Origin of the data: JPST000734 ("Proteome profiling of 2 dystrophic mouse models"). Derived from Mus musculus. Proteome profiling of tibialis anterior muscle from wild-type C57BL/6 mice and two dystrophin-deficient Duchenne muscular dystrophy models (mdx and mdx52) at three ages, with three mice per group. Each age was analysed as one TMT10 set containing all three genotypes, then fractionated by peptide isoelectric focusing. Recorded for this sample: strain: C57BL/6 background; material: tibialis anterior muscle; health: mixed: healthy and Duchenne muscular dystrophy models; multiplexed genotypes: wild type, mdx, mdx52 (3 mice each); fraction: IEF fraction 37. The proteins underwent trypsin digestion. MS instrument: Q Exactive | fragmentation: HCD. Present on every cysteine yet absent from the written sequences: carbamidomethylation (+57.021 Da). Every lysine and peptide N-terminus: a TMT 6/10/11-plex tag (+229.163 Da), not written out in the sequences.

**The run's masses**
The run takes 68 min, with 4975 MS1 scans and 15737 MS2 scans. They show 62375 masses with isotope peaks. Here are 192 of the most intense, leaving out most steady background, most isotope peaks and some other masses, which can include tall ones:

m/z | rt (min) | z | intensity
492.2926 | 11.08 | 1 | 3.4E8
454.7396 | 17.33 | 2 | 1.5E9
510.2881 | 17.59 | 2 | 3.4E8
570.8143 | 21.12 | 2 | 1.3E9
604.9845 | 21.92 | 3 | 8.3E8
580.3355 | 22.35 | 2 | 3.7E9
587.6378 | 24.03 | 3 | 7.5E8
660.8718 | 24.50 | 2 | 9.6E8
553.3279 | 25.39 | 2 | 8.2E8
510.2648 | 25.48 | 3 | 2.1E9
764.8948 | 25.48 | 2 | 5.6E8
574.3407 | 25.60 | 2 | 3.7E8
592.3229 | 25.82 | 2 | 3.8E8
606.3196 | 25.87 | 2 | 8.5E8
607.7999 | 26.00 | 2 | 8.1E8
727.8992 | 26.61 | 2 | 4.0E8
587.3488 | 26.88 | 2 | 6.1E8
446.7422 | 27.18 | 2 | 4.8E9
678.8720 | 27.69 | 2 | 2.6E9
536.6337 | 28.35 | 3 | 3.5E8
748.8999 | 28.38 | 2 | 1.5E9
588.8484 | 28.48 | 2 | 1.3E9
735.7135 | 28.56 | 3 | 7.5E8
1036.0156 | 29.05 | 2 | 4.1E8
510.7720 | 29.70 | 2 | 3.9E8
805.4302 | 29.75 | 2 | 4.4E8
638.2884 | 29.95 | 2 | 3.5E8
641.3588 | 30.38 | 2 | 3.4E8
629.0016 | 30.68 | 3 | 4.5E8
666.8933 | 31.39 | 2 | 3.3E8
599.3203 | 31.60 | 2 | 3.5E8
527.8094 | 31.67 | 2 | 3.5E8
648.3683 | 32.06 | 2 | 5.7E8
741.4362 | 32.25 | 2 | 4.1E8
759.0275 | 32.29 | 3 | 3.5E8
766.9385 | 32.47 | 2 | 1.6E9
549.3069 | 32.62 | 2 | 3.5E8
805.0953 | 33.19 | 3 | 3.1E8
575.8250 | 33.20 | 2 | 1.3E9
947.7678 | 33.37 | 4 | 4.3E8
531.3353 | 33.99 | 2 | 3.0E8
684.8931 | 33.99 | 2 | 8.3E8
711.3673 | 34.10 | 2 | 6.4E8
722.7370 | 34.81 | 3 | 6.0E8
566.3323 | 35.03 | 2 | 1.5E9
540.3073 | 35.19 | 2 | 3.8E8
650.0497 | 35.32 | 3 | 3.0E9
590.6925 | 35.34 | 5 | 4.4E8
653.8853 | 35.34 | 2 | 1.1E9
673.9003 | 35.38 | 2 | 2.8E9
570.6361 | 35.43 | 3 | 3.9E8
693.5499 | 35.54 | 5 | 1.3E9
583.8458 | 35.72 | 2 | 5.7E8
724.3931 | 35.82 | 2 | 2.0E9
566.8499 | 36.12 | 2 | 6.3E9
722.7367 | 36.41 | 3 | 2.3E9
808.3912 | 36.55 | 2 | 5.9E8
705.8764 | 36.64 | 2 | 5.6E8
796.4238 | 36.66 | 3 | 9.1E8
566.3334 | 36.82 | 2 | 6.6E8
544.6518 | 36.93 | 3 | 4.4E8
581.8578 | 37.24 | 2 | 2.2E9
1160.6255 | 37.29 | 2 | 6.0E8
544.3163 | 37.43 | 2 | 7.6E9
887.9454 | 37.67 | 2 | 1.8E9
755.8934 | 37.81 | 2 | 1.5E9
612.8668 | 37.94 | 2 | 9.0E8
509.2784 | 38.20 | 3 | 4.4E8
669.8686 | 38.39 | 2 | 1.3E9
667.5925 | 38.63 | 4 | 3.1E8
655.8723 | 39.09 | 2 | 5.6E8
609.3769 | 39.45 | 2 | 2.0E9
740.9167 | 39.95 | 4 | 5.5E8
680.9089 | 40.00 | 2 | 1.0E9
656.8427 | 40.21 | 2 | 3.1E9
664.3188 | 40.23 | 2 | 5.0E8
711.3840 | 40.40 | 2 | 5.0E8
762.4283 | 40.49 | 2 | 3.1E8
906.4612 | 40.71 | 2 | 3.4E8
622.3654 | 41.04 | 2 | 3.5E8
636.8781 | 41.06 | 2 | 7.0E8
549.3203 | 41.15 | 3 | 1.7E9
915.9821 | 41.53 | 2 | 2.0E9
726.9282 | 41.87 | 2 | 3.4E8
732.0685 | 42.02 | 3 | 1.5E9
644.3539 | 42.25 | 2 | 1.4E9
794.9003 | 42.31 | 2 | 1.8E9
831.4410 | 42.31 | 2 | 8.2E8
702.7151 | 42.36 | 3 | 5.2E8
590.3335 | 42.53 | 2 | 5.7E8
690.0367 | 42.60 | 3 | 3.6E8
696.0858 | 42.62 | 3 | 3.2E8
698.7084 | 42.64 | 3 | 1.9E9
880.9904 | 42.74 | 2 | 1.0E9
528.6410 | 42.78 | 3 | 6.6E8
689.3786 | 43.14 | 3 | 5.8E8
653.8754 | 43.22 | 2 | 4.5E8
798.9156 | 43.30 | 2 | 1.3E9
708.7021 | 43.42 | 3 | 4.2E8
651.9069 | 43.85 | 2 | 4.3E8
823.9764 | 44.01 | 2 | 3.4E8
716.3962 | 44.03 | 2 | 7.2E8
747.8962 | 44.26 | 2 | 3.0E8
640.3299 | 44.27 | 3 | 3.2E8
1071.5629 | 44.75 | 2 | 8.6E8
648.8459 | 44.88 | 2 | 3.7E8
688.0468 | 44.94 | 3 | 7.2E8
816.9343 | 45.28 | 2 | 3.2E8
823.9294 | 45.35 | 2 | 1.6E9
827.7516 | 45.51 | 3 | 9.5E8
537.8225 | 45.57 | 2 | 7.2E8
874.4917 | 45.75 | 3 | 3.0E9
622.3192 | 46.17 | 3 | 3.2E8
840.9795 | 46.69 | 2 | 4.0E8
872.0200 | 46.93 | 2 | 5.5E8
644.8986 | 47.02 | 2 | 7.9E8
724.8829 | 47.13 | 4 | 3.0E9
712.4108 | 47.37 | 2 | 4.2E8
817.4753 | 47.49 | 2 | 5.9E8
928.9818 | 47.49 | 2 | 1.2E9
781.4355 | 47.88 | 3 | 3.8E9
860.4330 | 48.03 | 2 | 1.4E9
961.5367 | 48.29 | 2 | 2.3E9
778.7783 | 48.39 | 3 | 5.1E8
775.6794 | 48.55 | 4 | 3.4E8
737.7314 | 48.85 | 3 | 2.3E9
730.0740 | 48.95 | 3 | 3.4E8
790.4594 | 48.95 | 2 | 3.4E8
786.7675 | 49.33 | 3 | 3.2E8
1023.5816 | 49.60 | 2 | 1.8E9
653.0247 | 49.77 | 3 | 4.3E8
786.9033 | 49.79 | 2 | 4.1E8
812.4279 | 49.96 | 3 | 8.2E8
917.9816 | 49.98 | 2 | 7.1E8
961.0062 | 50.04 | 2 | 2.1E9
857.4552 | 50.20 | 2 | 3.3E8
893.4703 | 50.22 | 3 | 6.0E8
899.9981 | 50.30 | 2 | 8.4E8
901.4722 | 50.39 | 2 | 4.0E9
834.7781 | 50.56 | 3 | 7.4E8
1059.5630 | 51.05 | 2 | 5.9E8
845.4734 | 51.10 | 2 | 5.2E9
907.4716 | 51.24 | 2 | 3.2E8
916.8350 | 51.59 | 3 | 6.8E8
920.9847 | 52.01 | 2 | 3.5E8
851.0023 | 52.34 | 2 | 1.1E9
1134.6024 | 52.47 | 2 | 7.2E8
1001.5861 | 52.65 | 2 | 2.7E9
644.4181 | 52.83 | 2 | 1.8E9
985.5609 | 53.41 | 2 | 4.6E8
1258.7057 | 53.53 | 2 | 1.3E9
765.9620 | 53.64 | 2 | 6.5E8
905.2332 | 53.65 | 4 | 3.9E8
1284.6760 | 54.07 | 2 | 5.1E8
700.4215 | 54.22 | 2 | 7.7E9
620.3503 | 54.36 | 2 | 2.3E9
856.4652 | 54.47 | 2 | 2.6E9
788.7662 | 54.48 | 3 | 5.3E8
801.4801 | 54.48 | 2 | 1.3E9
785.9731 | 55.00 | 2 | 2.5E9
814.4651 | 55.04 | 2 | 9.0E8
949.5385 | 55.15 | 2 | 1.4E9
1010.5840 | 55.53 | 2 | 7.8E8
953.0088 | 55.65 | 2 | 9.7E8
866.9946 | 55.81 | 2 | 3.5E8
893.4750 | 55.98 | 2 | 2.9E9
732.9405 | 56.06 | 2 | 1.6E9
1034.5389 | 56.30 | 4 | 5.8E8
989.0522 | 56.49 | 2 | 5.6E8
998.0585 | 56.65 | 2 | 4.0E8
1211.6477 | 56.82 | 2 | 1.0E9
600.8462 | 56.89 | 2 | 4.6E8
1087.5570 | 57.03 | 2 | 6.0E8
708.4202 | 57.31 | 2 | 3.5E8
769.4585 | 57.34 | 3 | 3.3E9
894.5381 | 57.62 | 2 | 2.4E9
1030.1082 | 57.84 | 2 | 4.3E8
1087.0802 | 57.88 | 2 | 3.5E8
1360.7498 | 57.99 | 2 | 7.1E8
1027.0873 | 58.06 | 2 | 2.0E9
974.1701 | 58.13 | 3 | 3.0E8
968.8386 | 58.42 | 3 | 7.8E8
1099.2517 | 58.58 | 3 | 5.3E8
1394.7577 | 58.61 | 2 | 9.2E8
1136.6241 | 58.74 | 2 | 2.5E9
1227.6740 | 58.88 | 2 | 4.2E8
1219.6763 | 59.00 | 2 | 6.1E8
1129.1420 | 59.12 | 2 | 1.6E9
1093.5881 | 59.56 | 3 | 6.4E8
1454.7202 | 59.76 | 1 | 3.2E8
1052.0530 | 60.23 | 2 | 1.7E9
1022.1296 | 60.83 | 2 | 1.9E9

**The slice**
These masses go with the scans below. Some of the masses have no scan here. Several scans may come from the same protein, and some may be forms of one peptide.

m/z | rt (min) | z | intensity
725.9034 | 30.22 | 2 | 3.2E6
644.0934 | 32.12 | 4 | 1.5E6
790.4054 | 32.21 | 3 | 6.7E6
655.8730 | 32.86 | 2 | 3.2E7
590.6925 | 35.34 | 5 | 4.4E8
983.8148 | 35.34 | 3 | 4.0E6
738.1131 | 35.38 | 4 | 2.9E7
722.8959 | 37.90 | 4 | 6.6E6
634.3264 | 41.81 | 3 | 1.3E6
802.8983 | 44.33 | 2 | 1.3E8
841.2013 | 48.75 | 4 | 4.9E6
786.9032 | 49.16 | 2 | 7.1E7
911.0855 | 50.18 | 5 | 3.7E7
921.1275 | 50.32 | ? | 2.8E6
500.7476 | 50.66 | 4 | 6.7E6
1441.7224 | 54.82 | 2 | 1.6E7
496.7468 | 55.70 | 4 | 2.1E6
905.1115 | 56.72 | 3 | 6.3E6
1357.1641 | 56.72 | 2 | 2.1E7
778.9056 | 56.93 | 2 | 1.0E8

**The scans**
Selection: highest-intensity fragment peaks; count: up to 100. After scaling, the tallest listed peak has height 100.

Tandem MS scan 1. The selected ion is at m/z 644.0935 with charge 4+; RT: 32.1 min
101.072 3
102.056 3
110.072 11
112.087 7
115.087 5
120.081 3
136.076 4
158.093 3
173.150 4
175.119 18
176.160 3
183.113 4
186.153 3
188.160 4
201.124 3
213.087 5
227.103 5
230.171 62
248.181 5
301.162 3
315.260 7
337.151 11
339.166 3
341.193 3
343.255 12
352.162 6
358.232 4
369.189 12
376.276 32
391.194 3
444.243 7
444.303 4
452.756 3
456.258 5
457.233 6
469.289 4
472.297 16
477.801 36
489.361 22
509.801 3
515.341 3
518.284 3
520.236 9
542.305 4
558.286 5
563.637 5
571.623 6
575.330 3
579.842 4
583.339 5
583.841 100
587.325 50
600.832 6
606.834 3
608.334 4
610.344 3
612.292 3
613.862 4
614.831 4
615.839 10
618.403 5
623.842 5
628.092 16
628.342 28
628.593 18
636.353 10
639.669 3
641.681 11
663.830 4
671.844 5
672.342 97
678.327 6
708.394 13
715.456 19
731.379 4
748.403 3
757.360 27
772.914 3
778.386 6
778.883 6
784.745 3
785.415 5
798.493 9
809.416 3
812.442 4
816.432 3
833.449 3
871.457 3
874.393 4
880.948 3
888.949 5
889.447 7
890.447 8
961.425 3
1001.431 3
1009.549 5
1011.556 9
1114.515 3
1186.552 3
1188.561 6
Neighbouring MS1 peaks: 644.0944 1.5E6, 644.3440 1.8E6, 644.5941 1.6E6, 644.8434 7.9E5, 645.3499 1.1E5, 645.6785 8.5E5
Fragment annotation:
- immonium E, 102.056
- immonium R-NH3, 112.087
- cleaved tag, 230.171
- internal SGR, 301.162
- a1, 315.260
- b1, 343.255
- y4 2+, 358.232
- internal PDR, 369.189
- y1, 376.276
- b6 2+, 444.243
- a2, 444.303
- b2, 472.297
- y6-CH4SO 2+, 477.801
- y2, 489.361
- y6 2+, 509.801
- b8 2+, 558.286
- y8-CH4SO 2+, 583.841
- b3, 587.325
- y8-H2O 2+, 606.834
- b9 2+, 614.831
- y8 2+, 615.839
- y3, 618.403
- prec-CH4SO 4+, 628.092
- prec-CH4SO 4+ iso1, 628.342
- prec-CH4SO 4+ iso2, 628.593
- b10-NH3 2+, 663.830
- b10 2+, 672.342
- y4, 715.456
- b5, 731.379
- b12 2+, 778.386
- b12 2+ iso1, 778.883
- y5-CH4SO, 798.493
Peptide candidates: {"LEDSGRNNLDPDRM(ox)PEIK": 0.99}
From: Ecto-ADP-ribosyltransferase 3 (Art3, Q8R2G4)

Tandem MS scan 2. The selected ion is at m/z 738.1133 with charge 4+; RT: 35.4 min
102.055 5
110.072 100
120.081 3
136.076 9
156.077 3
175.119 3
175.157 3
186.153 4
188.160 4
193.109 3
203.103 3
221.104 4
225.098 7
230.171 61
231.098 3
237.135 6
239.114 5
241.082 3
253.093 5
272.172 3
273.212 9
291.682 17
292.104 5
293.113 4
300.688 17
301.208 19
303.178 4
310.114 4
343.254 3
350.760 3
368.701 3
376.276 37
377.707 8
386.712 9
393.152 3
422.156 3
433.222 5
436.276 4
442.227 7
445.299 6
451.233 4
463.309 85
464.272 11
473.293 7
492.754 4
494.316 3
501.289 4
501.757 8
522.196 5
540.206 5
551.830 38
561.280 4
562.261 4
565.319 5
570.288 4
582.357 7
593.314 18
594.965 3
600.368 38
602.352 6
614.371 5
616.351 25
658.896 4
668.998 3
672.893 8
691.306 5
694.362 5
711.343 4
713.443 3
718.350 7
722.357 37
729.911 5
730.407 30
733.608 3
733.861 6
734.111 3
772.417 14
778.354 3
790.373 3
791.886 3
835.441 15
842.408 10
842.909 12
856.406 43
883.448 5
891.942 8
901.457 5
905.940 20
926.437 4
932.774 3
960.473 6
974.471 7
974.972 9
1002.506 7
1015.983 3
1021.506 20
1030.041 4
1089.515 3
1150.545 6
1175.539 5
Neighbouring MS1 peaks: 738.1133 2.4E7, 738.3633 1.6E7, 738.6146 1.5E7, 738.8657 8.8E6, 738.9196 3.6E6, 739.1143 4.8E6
Fragment annotation:
- immonium E, 102.055
- immonium H, 110.072
- immonium F, 120.081
- immonium Y, 136.076
- internal TE-CO, 203.103
- internal HT-H2O, 221.104
- internal HS, 225.098
- cleaved tag, 230.171
- internal TE, 231.098
- internal VH, 237.135
- internal HT, 239.114
- internal DH, 253.093
- a1, 273.212
- y3-H2O 2+, 291.682
- internal YE, 293.113
- y3 2+, 300.688
- b1, 301.208
- internal GDH, 310.114
- y1, 376.276
- y5-H2O 2+, 377.707
- y5 2+, 386.712
- internal YEE, 422.156
- internal ERF, 433.222
- a2, 436.276
- y6-H2O 2+, 442.227
- y2-H2O, 445.299
- y6 2+, 451.233
- y2, 463.309
- b2, 464.272
- y7-H2O 2+, 492.754
- y7 2+, 501.757
- y8-H2O 2+, 561.280
- internal EERF, 562.261
- a3, 565.319
- y8 2+, 570.288
- y3-H2O, 582.357
- b3, 593.314
- y3, 600.368
- a4, 694.362
- b10 2+, 718.350
- b4, 722.357
- prec-H2O 4+, 733.608
- prec-NH3 4+, 733.861
- prec-NH3 4+ iso1, 734.111
- y5, 772.417
- b11 2+, 791.886
- b5, 835.441
- b12 2+, 856.406
- y6-H2O, 883.448
- y13-NH3 2+, 891.942
- y6, 901.457
- b13 2+, 905.940
- b14 2+, 974.471
- b14 2+ iso1, 974.972
- y7, 1002.506
- b15-H2O 2+, 1015.983
- b7, 1021.506
- b16 2+, 1089.515
- b8, 1150.545
- b18 2+, 1175.539
Peptide candidates: {"AYEEIADEERFEVHTEGDHSK": 0.99}
From: Myomesin 2 (Myom2, Q14BI5)

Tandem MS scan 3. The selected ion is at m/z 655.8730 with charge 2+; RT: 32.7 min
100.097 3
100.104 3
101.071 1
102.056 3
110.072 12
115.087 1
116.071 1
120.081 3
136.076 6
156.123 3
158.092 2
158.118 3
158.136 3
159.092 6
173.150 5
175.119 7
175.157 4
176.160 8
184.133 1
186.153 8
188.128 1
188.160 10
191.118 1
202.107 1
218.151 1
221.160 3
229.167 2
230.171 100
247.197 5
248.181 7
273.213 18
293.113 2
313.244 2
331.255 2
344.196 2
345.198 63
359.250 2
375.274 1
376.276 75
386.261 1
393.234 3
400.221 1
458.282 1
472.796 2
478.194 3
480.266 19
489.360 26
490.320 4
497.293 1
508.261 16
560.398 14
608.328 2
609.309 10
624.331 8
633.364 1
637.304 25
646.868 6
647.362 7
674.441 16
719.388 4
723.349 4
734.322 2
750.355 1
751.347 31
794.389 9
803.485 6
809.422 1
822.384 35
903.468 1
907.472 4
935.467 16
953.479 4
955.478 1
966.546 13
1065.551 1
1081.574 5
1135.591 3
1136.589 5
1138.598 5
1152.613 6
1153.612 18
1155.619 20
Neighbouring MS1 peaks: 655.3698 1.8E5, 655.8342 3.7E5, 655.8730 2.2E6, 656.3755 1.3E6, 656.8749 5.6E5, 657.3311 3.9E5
Fragment annotation:
- immonium E, 102.056
- immonium Y, 136.076
- cleaved tag, 230.171
- internal YE, 293.113
- b1, 345.198
- y1-NH3, 359.250
- y1, 376.276
- internal YENA, 478.194
- a2, 480.266
- y2, 489.360
- b2, 508.261
- y3, 560.398
- a3, 609.309
- b3, 637.304
- prec-H2O 2+, 646.868
- prec-NH3 2+, 647.362
- y4, 674.441
- a4, 723.349
- b4-NH3, 734.322
- b4, 751.347
- a5, 794.389
- y5, 803.485
- b5, 822.384
- a6, 907.472
- b6, 935.467
- y6, 966.546
Peptide candidates: {"DYENAIK": 0.99}
From: Serine/threonine-protein phosphatase 5 (Ppp5c, Q60676)

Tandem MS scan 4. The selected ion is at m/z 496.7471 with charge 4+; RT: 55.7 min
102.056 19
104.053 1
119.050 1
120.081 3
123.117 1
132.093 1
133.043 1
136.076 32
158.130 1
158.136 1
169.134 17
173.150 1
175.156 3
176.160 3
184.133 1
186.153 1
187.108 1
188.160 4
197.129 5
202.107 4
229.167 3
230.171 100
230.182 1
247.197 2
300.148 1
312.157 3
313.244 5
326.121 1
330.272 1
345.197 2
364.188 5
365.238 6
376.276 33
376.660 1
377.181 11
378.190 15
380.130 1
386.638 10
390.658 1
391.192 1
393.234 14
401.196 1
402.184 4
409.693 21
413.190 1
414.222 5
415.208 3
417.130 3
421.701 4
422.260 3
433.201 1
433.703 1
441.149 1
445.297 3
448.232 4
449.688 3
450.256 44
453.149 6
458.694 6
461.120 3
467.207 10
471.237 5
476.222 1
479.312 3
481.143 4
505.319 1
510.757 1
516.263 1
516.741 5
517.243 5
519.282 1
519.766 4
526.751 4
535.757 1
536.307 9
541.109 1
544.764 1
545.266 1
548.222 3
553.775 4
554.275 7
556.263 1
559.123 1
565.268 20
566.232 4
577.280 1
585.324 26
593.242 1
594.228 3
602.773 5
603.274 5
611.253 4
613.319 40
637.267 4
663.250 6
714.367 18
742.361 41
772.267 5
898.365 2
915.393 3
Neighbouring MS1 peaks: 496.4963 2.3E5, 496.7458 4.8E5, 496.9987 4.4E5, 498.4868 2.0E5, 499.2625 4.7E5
Fragment annotation:
- immonium E, 102.056
- immonium M, 104.053
- immonium C(cam), 133.043
- immonium Y, 136.076
- internal PV-CO, 169.134
- internal PV, 197.129
- cleaved tag, 230.171
- a1, 365.238
- y1, 376.276
- b1, 393.234
- a2, 422.260
- b2, 450.256
- y5-NH3 2+, 458.694
- y5 2+, 467.207
- internal PVD(ca)M, 481.143
- y6 2+, 516.741
- y6 2+ iso1, 517.243
- y2-NH3, 519.282
- y2, 536.307
- y7-H2O 2+, 556.263
- y7 2+, 565.268
- a3, 585.324
- internal PVD(ca)ML, 594.228
- b3, 613.319
- a4, 714.367
- b4, 742.361
- y5-H2O, 915.393
Peptide candidates: {"YGYEIPVDMLCK with a calcium ion in place of two protons (+37.947 Da) (unlocalised)": 0.90}
From: Proteasome subunit alpha type-6 (Psma6, Q9QUM9)

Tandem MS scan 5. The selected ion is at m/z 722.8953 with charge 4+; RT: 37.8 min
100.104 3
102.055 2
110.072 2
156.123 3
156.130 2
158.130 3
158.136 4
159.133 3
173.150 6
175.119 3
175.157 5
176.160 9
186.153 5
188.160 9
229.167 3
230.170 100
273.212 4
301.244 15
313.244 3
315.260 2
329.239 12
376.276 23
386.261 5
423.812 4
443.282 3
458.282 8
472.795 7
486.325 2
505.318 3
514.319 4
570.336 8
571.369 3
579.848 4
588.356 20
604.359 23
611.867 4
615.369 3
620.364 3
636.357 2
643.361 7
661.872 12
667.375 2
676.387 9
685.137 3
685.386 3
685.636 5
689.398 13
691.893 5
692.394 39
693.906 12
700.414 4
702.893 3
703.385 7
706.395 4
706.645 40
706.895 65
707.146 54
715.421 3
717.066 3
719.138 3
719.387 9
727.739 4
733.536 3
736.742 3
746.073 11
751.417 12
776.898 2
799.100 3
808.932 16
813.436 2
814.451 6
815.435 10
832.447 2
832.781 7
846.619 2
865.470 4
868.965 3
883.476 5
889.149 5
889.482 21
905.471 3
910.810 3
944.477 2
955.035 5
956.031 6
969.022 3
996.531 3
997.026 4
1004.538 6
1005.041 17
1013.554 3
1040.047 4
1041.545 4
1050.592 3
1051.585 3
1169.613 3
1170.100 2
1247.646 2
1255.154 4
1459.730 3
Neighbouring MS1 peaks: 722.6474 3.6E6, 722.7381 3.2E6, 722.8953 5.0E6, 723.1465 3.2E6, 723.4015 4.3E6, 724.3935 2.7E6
Fragment annotation:
- immonium E, 102.055
- cleaved tag, 230.170
- a1, 301.244
- b1, 329.239
- y1, 376.276
- b2, 386.261
- b3, 443.282
- a4, 486.325
- y2, 505.318
- b4, 514.319
- b8 2+, 579.848
- y3-CH4SO, 588.356
- y6-CH4SO 2+, 604.359
- a5, 615.369
- y6 2+, 636.357
- b5, 643.361
- b10-NH3 2+, 685.386
- b10 2+, 693.906
- y4-CH4SO, 703.385
- prec-CH4SO 4+, 706.645
- prec-CH4SO 4+ iso1, 706.895
- prec-CH4SO 4+ iso2, 707.146
- b15 3+, 746.073
- b11 2+, 751.417
- b12 2+, 808.932
- b17-H2O 2+, 1247.646
Peptide candidates: {"VGGAEGTKLDDDFKDM(ox)EK via the M+1 peak": 0.99}
From: Endophilin-A2 (Sh3gl1, Q62419)

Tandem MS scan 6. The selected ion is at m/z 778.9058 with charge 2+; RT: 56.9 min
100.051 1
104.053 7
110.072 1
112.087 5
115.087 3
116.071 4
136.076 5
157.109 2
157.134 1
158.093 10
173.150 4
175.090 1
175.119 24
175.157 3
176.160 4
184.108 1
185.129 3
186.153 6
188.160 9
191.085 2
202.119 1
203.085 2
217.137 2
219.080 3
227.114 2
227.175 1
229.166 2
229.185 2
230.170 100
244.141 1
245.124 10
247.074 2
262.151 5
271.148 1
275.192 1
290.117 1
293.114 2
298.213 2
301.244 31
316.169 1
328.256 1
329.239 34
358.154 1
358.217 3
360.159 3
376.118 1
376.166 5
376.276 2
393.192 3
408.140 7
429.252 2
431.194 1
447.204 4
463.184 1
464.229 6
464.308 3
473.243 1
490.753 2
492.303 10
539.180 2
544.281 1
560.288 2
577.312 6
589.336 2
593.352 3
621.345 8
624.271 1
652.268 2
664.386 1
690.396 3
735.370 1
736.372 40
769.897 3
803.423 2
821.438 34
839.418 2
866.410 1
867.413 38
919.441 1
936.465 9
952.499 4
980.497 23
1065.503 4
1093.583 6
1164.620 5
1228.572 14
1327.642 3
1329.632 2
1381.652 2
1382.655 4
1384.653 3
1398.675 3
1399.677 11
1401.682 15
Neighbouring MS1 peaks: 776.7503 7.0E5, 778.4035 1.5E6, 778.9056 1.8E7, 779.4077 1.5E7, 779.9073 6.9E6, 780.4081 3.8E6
Fragment annotation:
- immonium M, 104.053
- immonium R-NH3, 112.087
- immonium Y, 136.076
- y1-H2O, 157.109
- internal LA-CO, 157.134
- y1-NH3, 158.093
- internal AM-CO, 175.090
- y1, 175.119
- internal LA, 185.129
- internal MS-CO, 191.085
- internal AM, 203.085
- internal MS, 219.080
- internal IL, 227.175
- cleaved tag, 230.170
- y2-H2O, 244.141
- y2-NH3, 245.124
- internal DM, 247.074
- y2, 262.151
- internal AMS, 290.117
- internal YE, 293.114
- internal ILA, 298.213
- a1, 301.244
- internal LAM, 316.169
- b1, 329.239
- internal MIL, 358.217
- internal DMI, 360.159
- internal EDM, 376.118
- y3-NH3, 376.166
- y3, 393.192
- internal YED, 408.140
- internal MILA, 429.252
- y4-NH3, 447.204
- y4, 464.229
- a2, 464.308
- internal DMIL, 473.243
- b2, 492.303
- internal YEDM, 539.180
- y5-NH3, 560.288
- y5, 577.312
- a3, 593.352
- b3, 621.345
- y6, 690.396
- b4, 736.372
- prec-H2O 2+, 769.897
- y7-H2O, 803.423
- y7, 821.438
- a5, 839.418
- b5, 867.413
- y8-NH3, 919.441
- y8, 936.465
- a6, 952.499
- b6, 980.497
- y9, 1065.503
- b7, 1093.583
- b8, 1164.620
- y10, 1228.572
Peptide candidates: {"VYEDMILAMSR": 0.99}
From: Myomesin 2 (Myom2, Q14BI5)

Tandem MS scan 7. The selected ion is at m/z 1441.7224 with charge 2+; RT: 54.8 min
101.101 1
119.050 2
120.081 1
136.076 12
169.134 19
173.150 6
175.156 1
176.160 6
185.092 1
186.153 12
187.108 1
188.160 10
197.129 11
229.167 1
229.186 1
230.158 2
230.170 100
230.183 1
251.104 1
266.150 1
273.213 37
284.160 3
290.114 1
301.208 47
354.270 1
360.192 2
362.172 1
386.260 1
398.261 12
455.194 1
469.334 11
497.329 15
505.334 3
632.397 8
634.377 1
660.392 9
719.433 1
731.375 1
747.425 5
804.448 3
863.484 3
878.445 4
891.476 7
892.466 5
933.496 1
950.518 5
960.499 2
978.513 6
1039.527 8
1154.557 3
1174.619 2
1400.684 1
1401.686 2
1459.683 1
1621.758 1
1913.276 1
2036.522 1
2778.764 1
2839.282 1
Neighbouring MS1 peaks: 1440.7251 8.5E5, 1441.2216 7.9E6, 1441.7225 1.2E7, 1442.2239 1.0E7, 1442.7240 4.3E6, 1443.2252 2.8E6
Fragment annotation:
- immonium F, 120.081
- immonium Y, 136.076
- internal PV-CO, 169.134
- internal SP, 185.092
- internal VS, 187.108
- internal PV, 197.129
- cleaved tag, 230.170
- internal YS, 251.104
- internal SPV-H2O, 266.150
- a1, 273.213
- internal SPV, 284.160
- b1, 301.208
- internal PVY, 360.192
- internal FVD, 362.172
- b2, 398.261
- internal SGYF, 455.194
- a3, 469.334
- b3, 497.329
- internal FK, 505.334
- a4, 632.397
- internal FKE, 634.377
- b4, 660.392
- a5, 719.433
- internal KEED, 731.375
- b5, 747.425
- b6, 804.448
- a7, 863.484
- b7, 891.476
- a8, 950.518
- b8-H2O, 960.499
- b8, 978.513
- b10, 1174.619
- y10, 1401.686
- y12, 1621.758
Peptide candidates: {"APVYSGSSPVSGYFVDFKEEDSG": 0.90}
From: Myomesin 2 (Myom2, Q14BI5)

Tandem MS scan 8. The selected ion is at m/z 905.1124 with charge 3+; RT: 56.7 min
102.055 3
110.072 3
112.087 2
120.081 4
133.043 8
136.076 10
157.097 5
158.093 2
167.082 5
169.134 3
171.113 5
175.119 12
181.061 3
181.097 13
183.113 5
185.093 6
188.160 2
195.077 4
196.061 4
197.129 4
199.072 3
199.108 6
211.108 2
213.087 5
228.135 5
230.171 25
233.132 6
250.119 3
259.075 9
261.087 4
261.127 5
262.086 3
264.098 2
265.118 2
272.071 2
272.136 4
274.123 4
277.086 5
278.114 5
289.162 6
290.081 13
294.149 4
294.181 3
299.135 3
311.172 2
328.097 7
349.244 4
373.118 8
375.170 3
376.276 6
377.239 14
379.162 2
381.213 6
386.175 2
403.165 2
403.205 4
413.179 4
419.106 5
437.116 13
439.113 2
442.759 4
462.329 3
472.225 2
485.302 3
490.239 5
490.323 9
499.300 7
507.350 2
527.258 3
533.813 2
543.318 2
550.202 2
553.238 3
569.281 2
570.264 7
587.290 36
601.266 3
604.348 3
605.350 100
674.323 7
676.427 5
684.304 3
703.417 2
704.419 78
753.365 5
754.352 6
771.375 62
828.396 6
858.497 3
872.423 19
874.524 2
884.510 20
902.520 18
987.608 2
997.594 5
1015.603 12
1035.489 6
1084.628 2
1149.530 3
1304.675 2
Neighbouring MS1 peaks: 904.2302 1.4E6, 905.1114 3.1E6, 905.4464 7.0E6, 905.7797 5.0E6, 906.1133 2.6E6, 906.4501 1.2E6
Fragment annotation:
- immonium E, 102.055
- immonium R-NH3, 112.087
- immonium F, 120.081
- immonium C(cam), 133.043
- immonium Y, 136.076
- internal PS-CO, 157.097
- y1-NH3, 158.093
- internal PS-H2O, 167.082
- internal VP-CO, 169.134
- internal PT-CO, 171.113
- y1, 175.119
- internal PT-H2O, 181.097
- internal PS, 185.093
- internal VP, 197.129
- internal PT, 199.108
- internal LN, 228.135
- cleaved tag, 230.171
- internal M(ox)L-CO, 233.132
- internal NY-CO, 250.119
- internal EM(ox)-H2O, 259.075
- internal M(ox)L, 261.127
- internal CE-CO, 262.086
- internal YT, 265.118
- internal CE-H2O, 272.071
- y2-NH3, 272.136
- internal LC, 274.123
- internal EM(ox), 277.086
- internal NY, 278.114
- y2, 289.162
- internal CE, 290.081
- y5 2+, 294.149
- internal PSN, 299.135
- a1, 349.244
- internal TLC, 375.170
- b1, 377.239
- internal NYT, 379.162
- y3-NH3, 386.175
- internal LCE, 403.165
- y3, 403.205
- internal PSNN, 413.179
- internal CEM(ox)-H2O, 419.106
- internal CEM(ox), 437.116
- a2, 462.329
- y4-H2O, 472.225
- y4, 490.239
- b2, 490.323
- internal LCEM(ox), 550.202
- y5-H2O, 569.281
- y5-NH3, 570.264
- y5, 587.290
- internal PTLCE, 601.266
- b3, 605.350
- y6, 674.323
- a4, 676.427
- b4, 704.419
- y7-H2O, 753.365
- y7-NH3, 754.352
- y7, 771.375
- y8, 872.423
- a6, 874.524
- b6-H2O, 884.510
- b6, 902.520
- a7, 987.608
- b7-H2O, 997.594
- b7, 1015.603
- y9, 1035.489
- y10, 1149.530
- b9, 1304.675
Peptide candidates: {"FIDVPTLCEM(ox)LNYTPSPSNNR": 0.99}
From: Mannose-6-phosphate isomerase (Mpi, Q924M7)

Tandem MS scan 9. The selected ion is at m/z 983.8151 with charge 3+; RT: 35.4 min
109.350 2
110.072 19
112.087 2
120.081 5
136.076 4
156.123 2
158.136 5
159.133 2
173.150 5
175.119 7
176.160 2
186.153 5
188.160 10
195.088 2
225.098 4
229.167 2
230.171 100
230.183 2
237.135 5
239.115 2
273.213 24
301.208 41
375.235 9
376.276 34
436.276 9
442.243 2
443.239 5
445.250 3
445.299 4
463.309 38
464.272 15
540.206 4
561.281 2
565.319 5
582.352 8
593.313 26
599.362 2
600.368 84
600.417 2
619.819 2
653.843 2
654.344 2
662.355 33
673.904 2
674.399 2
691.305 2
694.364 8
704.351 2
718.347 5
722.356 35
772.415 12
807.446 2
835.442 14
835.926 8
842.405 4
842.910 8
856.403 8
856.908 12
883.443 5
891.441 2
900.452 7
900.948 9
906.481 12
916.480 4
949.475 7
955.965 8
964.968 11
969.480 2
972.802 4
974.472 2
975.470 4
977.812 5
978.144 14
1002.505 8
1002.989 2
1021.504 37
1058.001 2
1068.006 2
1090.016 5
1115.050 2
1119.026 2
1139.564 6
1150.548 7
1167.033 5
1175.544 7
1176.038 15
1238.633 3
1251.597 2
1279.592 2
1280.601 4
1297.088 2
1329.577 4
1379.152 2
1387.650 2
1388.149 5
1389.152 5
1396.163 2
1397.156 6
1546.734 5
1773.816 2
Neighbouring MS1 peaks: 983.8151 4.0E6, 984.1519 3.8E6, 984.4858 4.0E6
The same neutral mass as scan 2, at another charge and at about the same time. Shared peaks include that scan's b12 2+, b14 2+, b18 2+, y1, y2, y3, y5 and y7.
Fragment annotation:
- immonium H, 110.072
- immonium R-NH3, 112.087
- immonium F, 120.081
- immonium Y, 136.076
- internal HS, 225.098
- cleaved tag, 230.171
- internal VH, 237.135
- internal HT, 239.115
- a1, 273.213
- b1, 301.208
- y1, 376.276
- a2, 436.276
- y2-H2O, 445.299
- y2, 463.309
- b2, 464.272
- y8-H2O 2+, 561.281
- a3, 565.319
- y3-H2O, 582.352
- b3, 593.313
- y3, 600.368
- y9 2+, 619.819
- a4, 694.364
- b4-H2O, 704.351
- b10 2+, 718.347
- b4, 722.356
- y5, 772.415
- a5, 807.446
- b5, 835.442
- y12 2+, 835.926
- b12 2+, 856.403
- b12 2+ iso1, 856.908
- y6-H2O, 883.443
- y13-H2O 2+, 891.441
- y13 2+, 900.452
- y13 2+ iso1, 900.948
- b6, 906.481
- y14-H2O 2+, 955.965
- y14 2+, 964.968
- b14 2+, 974.472
- prec-H2O 3+, 977.812
- prec-NH3 3+, 978.144
- y7, 1002.505
- b7, 1021.504
- y16 2+, 1058.001
- y8, 1139.564
- b8, 1150.548
- b18-NH3 2+, 1167.033
- b18 2+, 1175.544
- b18 2+ iso1, 1176.038
- y9, 1238.633
- a9, 1251.597
- b9, 1279.592
Peptide candidates: {"AYEEIADEERFEVHTEGDHSK": 0.99}
From: Myomesin 2 (Myom2, Q14BI5)

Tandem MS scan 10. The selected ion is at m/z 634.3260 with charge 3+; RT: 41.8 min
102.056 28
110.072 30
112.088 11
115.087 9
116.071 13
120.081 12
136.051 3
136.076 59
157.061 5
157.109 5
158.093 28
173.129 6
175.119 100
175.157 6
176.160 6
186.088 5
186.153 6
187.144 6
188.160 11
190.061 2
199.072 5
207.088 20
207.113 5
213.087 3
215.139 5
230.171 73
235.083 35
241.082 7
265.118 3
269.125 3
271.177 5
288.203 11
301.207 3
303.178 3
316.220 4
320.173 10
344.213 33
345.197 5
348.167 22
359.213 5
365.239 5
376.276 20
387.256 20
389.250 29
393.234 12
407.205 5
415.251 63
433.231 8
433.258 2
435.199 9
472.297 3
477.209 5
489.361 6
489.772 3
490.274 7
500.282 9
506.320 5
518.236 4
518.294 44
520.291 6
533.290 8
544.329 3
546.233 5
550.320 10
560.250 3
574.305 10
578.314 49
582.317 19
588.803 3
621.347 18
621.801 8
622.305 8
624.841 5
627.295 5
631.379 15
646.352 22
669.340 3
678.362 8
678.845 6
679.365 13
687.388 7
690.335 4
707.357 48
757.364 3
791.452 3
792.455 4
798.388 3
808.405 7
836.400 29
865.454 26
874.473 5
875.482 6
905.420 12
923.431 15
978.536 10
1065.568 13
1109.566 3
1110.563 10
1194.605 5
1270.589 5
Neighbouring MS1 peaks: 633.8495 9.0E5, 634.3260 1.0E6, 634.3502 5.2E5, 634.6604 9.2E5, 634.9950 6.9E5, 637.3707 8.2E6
Fragment annotation:
- immonium E, 102.056
- immonium H, 110.072
- immonium R-NH3, 112.088
- immonium Y, 136.076
- y1-H2O, 157.109
- y1-NH3, 158.093
- y1, 175.119
- internal TL-CO, 187.144
- internal D(-h2o)H-CO, 207.088
- internal TL, 215.139
- cleaved tag, 230.171
- internal D(-h2o)H, 235.083
- y2-NH3, 271.177
- y2, 288.203
- a1, 316.220
- b1, 344.213
- internal LD(-h2o)H, 348.167
- a2, 387.256
- y3, 389.250
- b2, 415.251
- y7 2+, 433.231
- internal SLD(-h2o)H, 435.199
- internal D(-h2o)HLE, 477.209
- y8 2+, 489.772
- y4-H2O, 500.282
- y4, 518.294
- y9 2+, 533.290
- a3, 550.320
- b3, 578.314
- y10-H2O 2+, 588.803
- y5, 631.379
- a4, 679.365
- b4-NH3, 690.335
- b4, 707.357
- b12-H2O 2+, 798.388
- a5, 808.405
- b5, 836.400
- y7, 865.454
- b6-H2O, 905.420
- b6, 923.431
- y8, 978.536
- y9, 1065.568
- y10, 1194.605
- b9, 1270.589
Peptide candidates: {"NAYEESLD(-h2o)HLETLR": 0.90}
From: Myosin-8 (Myh8, P13542)

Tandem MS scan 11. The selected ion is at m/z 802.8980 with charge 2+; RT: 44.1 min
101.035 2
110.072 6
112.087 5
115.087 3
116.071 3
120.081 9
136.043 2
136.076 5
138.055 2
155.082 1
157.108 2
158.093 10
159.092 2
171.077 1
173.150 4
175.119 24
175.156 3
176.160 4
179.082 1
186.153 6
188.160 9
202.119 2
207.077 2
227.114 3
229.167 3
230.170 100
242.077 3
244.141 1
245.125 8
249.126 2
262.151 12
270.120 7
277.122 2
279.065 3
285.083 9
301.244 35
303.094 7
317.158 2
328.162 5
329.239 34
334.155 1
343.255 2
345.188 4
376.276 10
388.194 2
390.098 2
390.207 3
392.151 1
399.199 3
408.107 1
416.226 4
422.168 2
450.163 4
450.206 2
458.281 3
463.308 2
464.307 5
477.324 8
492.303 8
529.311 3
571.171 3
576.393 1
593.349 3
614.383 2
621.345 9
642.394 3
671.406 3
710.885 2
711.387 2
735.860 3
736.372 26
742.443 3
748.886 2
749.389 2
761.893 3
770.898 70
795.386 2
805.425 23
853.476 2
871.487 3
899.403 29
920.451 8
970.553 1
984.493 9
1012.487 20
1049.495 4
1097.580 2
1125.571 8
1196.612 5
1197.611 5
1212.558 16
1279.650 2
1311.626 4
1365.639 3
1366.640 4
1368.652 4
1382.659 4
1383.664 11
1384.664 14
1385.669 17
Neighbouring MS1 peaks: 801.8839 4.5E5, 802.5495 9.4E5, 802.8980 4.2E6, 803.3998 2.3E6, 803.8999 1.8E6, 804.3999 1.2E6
Against scan 6, this peptide measures about 47.98 Da heavier. Recurring here: scan 6's b1, b2, b3, b4, y1 and y2.
Fragment annotation:
- immonium R-NH3, 112.087
- immonium Y, 136.076
- y1-H2O, 157.108
- y1-NH3, 158.093
- y1, 175.119
- cleaved tag, 230.170
- y2-H2O, 244.141
- y2-NH3, 245.125
- y2, 262.151
- a1, 301.244
- b1, 329.239
- y6-NH3 2+, 345.188
- internal EDM(diox)-H2O, 390.098
- internal M(diox)IL, 390.207
- internal DM(diox)I, 392.151
- internal EDM(diox), 408.107
- y4-CH4SO, 416.226
- a2, 464.307
- b2, 492.303
- y5-CH4SO, 529.311
- internal YEDM(diox), 571.171
- a3, 593.349
- b3, 621.345
- y6-CH4SO, 642.394
- b4, 736.372
- prec-CH4SO 2+, 770.898
- y7-CH4SO, 805.425
- b5, 899.403
- y8-CH4SO, 920.451
- a6, 984.493
- b6, 1012.487
- y9-CH4SO, 1049.495
- a7, 1097.580
- b7, 1125.571
- b8, 1196.612
- b8 iso1, 1197.611
- y10-CH4SO, 1212.558
- b9-CH4SO, 1279.650
Peptide candidates: {"VYEDM(diox)ILAM(ox)SR": 0.90}
From: Myomesin 2 (Myom2, Q14BI5)

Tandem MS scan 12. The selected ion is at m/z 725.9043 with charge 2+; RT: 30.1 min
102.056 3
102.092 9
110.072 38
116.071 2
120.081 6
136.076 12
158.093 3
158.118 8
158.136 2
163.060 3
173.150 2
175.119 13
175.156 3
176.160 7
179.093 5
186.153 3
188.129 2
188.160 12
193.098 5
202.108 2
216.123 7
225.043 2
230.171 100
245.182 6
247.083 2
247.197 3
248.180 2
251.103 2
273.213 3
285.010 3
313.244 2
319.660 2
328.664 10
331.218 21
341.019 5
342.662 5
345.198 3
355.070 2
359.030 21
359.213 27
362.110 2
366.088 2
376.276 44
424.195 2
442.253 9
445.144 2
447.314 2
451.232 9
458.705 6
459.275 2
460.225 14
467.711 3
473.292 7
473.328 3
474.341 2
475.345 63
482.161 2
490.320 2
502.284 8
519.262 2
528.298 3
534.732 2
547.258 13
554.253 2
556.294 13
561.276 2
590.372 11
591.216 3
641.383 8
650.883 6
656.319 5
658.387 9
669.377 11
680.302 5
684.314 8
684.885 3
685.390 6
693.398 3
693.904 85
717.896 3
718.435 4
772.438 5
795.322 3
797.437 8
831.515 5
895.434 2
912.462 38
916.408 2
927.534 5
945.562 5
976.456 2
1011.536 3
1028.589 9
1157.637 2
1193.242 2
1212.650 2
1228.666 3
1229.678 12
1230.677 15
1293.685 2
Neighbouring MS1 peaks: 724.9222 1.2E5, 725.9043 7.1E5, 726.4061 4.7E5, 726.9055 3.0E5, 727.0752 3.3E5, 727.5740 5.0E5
Fragment annotation:
- immonium E, 102.056
- cleaved tag, 230.171
- a1, 331.218
- b1, 359.213
- y1, 376.276
- b2-CH4SO, 442.253
- y2, 475.345
- b3-CH4SO, 556.294
- y3, 590.372
- b4-CH4SO, 669.377
- prec-CH4SO 2+, 693.904
- y4, 718.435
- b5-CH4SO, 797.437
- y5, 831.515
- b6-CH4SO, 912.462
- y6, 945.562
- b6, 976.456
- b7-CH4SO, 1011.536
- y7-CH4SO, 1028.589
Peptide candidates: {"EM(ox)NLQDVK": 0.99}
From: Exocyst complex component 4 (Exoc4, O35382)

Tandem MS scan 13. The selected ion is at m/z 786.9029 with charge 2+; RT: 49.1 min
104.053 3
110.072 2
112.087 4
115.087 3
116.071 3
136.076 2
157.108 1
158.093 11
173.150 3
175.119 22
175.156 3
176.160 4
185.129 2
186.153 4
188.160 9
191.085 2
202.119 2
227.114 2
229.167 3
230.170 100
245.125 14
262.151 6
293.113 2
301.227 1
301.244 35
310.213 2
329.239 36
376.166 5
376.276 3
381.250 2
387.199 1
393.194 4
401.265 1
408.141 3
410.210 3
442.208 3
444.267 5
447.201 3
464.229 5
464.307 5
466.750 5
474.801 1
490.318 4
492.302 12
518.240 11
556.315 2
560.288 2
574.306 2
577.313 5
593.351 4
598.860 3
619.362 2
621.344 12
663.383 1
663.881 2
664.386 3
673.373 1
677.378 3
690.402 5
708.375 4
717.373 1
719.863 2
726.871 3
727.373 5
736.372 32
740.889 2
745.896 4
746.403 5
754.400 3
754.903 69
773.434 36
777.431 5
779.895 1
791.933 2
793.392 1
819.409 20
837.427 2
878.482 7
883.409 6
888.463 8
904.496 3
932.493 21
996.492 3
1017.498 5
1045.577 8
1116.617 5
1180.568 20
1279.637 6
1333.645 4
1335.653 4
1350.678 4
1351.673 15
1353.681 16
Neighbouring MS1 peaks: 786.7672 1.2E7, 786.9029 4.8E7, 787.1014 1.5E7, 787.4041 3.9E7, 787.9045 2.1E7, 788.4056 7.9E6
Relative to scan 6, this peptide measures about 15.99 Da heavier. Shared peaks include that scan's b3, b4, y1, y2, y3, y4, y5 and y6. Shifted by that mass: that scan's b5 to 883.409, b6 to 996.492, y7 to 837.427.
Fragment annotation:
- immonium M, 104.053
- immonium R-NH3, 112.087
- immonium Y, 136.076
- y1-H2O, 157.108
- y1-NH3, 158.093
- y1, 175.119
- cleaved tag, 230.170
- y2-NH3, 245.125
- y2, 262.151
- a1, 301.244
- b1, 329.239
- y3-NH3, 376.166
- y3, 393.194
- internal YED, 408.141
- y4-NH3, 447.201
- y4, 464.229
- a2, 464.307
- b2, 492.302
- y5-NH3, 560.288
- y5, 577.313
- a3, 593.351
- b3, 621.344
- y6-NH3, 673.373
- y6, 690.402
- a4, 708.375
- b4, 736.372
- prec-CH4SO 2+, 754.903
- y7-CH4SO, 773.434
- b5-CH4SO, 819.409
- y7, 837.427
- b5, 883.409
- y8-CH4SO, 888.463
- b6-CH4SO, 932.493
- b6, 996.492
- y9-CH4SO, 1017.498
- b7-CH4SO, 1045.577
- b8-CH4SO, 1116.617
- y10-CH4SO, 1180.568
Peptide candidates: {"VYEDM(ox)ILAMSR": 0.99}
From: Myomesin 2 (Myom2, Q14BI5)

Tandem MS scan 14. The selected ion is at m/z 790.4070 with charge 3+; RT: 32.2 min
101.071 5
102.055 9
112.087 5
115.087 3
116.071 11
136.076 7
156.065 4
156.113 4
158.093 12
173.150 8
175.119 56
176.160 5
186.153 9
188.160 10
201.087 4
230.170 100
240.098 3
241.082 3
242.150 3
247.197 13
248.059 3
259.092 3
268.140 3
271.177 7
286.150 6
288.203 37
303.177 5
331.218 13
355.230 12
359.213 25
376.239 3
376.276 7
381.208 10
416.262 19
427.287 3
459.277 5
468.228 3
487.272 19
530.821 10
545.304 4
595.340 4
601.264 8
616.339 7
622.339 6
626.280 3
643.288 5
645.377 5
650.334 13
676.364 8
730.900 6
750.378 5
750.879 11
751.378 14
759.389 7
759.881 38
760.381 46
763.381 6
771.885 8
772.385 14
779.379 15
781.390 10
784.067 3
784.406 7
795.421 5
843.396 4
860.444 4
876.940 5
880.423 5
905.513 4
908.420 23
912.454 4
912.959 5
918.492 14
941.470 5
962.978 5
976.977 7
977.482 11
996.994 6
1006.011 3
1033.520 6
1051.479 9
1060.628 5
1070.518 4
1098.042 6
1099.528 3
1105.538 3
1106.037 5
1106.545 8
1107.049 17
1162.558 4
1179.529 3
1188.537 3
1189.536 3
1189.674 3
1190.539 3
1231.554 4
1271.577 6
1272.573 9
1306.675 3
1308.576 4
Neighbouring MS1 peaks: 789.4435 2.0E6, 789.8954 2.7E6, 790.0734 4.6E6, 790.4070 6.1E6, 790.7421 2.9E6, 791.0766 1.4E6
Fragment annotation:
- immonium Q, 101.071
- immonium E, 102.055
- immonium R-NH3, 112.087
- immonium Y, 136.076
- y1-NH3, 158.093
- y1, 175.119
- cleaved tag, 230.170
- y2-NH3, 286.150
- y2, 303.177
- a1, 331.218
- b1, 359.213
- y3, 416.262
- a2, 459.277
- b2, 487.272
- y4, 545.304
- y5, 616.339
- a3, 622.339
- b3, 650.334
- a4, 751.378
- b4, 779.379
- prec-H2O 3+, 784.406
- y12 2+, 860.444
- a5, 880.423
- b5, 908.420
- b11 2+, 912.959
- b12 2+, 977.482
- y14-H2O 2+, 996.994
- y14 2+, 1006.011
- b6, 1051.479
- b14 2+, 1098.042
Peptide candidates: {"EQYEEE(me)ME(me)AKAELQR": 0.90}
From: Myosin-6 (Myh6, Q02566)

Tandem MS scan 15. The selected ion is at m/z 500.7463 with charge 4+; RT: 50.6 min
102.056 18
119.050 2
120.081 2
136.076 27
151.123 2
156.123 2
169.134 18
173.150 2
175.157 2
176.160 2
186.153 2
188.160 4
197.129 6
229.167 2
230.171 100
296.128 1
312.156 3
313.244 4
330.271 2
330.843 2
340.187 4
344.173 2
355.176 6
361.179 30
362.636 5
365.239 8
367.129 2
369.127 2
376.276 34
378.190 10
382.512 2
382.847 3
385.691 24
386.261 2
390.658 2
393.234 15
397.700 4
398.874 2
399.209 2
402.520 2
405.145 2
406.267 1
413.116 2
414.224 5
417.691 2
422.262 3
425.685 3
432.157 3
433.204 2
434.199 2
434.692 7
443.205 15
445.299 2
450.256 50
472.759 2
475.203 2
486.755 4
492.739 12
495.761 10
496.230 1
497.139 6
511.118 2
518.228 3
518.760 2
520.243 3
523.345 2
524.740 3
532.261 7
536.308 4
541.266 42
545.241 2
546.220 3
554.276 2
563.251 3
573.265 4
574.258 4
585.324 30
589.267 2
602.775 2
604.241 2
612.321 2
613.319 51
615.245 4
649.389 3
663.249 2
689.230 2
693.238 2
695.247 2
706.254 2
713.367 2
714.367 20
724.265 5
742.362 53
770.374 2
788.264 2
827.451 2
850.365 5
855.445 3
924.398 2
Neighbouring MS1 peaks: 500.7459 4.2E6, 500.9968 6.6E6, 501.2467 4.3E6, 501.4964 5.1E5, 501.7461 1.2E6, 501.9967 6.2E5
Against scan 4, the neutral mass is about 16.00 Da heavier. The peaks in common include scan 4's b1, b2, b3, b4, y1 and y2. Moved by the same mass, divided by the ion's charge: scan 4's y5 2+ to 475.203, y6 2+ to 524.740, y7 2+ to 573.265.
Fragment annotation:
- immonium E, 102.056
- immonium Y, 136.076
- cleaved tag, 230.171
- internal EIP, 340.187
- a1, 365.239
- y1, 376.276
- b1, 393.234
- a2, 422.262
- y5-CH4SO 2+, 443.205
- b2, 450.256
- y5 2+, 475.203
- y6-CH4SO 2+, 492.739
- internal PVD(ca)M(ox), 497.139
- y6 2+, 524.740
- y2, 536.308
- y7-CH4SO 2+, 541.266
- y7 2+, 573.265
- a3, 585.324
- b3, 613.319
- y3, 649.389
- a4, 714.367
- b4, 742.362
- a5, 827.451
- b5, 855.445
Peptide candidates: {"YGYEIPVDM(ox)LCK and a calcium ion in place of two protons (+37.947 Da), position not fixed by the fragments": 0.90}
From: Proteasome subunit alpha type-6 (Psma6, Q9QUM9)

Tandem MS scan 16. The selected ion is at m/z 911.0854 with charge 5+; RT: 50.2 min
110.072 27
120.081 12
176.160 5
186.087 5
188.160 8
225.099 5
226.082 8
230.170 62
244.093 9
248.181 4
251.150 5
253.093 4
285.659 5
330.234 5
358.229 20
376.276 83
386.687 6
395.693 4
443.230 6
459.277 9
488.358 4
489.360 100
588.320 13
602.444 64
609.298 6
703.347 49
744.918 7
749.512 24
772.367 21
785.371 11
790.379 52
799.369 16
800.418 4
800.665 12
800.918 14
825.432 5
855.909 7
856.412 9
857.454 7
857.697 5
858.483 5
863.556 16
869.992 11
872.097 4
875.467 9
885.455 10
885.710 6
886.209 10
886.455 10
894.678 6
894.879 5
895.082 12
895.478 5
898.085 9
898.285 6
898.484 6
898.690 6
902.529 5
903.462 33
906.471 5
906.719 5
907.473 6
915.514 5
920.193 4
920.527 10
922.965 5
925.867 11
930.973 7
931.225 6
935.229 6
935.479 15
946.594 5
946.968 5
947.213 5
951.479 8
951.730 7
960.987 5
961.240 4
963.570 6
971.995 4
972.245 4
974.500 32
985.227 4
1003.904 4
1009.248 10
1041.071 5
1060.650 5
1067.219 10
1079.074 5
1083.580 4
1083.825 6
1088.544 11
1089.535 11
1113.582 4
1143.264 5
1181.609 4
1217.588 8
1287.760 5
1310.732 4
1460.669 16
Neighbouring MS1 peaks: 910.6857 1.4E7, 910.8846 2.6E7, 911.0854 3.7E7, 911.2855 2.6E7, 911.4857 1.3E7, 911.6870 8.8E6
Fragment annotation:
- immonium H, 110.072
- immonium F, 120.081
- internal AN, 186.087
- internal DH-CO, 225.099
- internal NE-H2O, 226.082
- cleaved tag, 230.170
- internal NE, 244.093
- internal HL, 251.150
- internal DH, 253.093
- a1, 330.234
- b1, 358.229
- y1, 376.276
- b2, 459.277
- y2, 489.360
- b3, 588.320
- y3, 602.444
- b4, 703.347
- y4, 749.512
- b5-H2O, 772.367
- b5, 790.379
- b12 2+, 799.369
- b13 2+, 855.909
- b13 2+ iso1, 856.412
- y5, 863.556
- a6, 875.467
- b6-H2O, 885.455
- b6-H2O iso1, 886.455
- b6, 903.462
- y6-CH4SO, 946.594
- b7, 974.500
- b8, 1088.544
- b16 2+, 1113.582
- b9, 1217.588
- y9-CH4SO, 1287.760
- b11, 1460.669
Peptide candidates: {"QTEDSLANEQDHLASKEEELKDVQNM(ox)NFLLK via the M+2 peak": 0.85, "QTEDSLANEQDHLASKEEELKDVQN(deam)M(ox)NFLLK via the M+1 peak": 0.10}
A deamidated peptide is hard to tell from a heavier isotope of the unmodified one.
From: Kinectin (Ktn1, Q61595)

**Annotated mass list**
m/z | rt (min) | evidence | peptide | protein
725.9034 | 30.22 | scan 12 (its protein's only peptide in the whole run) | EM(ox)NLQDVK | Exoc4 (rests on one peptide)
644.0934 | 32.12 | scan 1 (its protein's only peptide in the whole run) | LEDSGRNNLDPDRM(ox)PEIK | Art3 (rests on one peptide)
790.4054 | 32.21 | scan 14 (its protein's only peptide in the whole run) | EQYEEE(me)ME(me)AKAELQR | Myh6 (rests on one peptide)
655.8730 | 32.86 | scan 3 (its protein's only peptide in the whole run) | DYENAIK | Ppp5c (rests on one peptide)
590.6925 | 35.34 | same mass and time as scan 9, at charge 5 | AYEEIADEERFEVHTEGDHSK | Myom2
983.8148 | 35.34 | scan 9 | AYEEIADEERFEVHTEGDHSK | Myom2
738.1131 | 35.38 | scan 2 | AYEEIADEERFEVHTEGDHSK | Myom2
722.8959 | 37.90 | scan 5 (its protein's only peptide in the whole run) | VGGAEGTKLDDDFKDM(ox)EK via the M+1 peak | Sh3gl1 (rests on one peptide)
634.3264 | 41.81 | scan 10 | NAYEESLD(-h2o)HLETLR | Myh8
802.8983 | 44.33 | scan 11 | VYEDM(diox)ILAM(ox)SR | Myom2
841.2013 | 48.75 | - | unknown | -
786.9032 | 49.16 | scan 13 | VYEDM(ox)ILAMSR | Myom2
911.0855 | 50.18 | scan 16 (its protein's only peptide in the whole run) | QTEDSLANEQDHLASKEEELKDVQNM(ox)NFLLK via the M+2 peak | Ktn1 (rests on one peptide)
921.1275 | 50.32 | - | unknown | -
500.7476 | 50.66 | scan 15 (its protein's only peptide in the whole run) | YGYEIPVDM(ox)LCK and a calcium ion in place of two protons (+37.947 Da), position not fixed by the fragments | Psma6 (rests on one peptide)
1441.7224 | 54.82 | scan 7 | APVYSGSSPVSGYFVDFKEEDSG | Myom2
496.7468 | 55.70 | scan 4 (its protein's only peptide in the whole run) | YGYEIPVDMLCK plus a calcium ion in place of two protons (+37.947 Da), site not determined | Psma6 (rests on one peptide)
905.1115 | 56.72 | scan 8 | FIDVPTLCEM(ox)LNYTPSPSNNR | Mpi
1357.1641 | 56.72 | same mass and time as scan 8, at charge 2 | FIDVPTLCEM(ox)LNYTPSPSNNR | Mpi
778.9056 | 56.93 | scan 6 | VYEDMILAMSR | Myom2

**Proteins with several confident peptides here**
- Scans 2, 6, 7, 9, 11 and 13: 3 peptides of Myomesin 2 (Myom2, Q14BI5). These scans cover residues 835-857, 946-966 and 1219-1229 of its 1463 residues.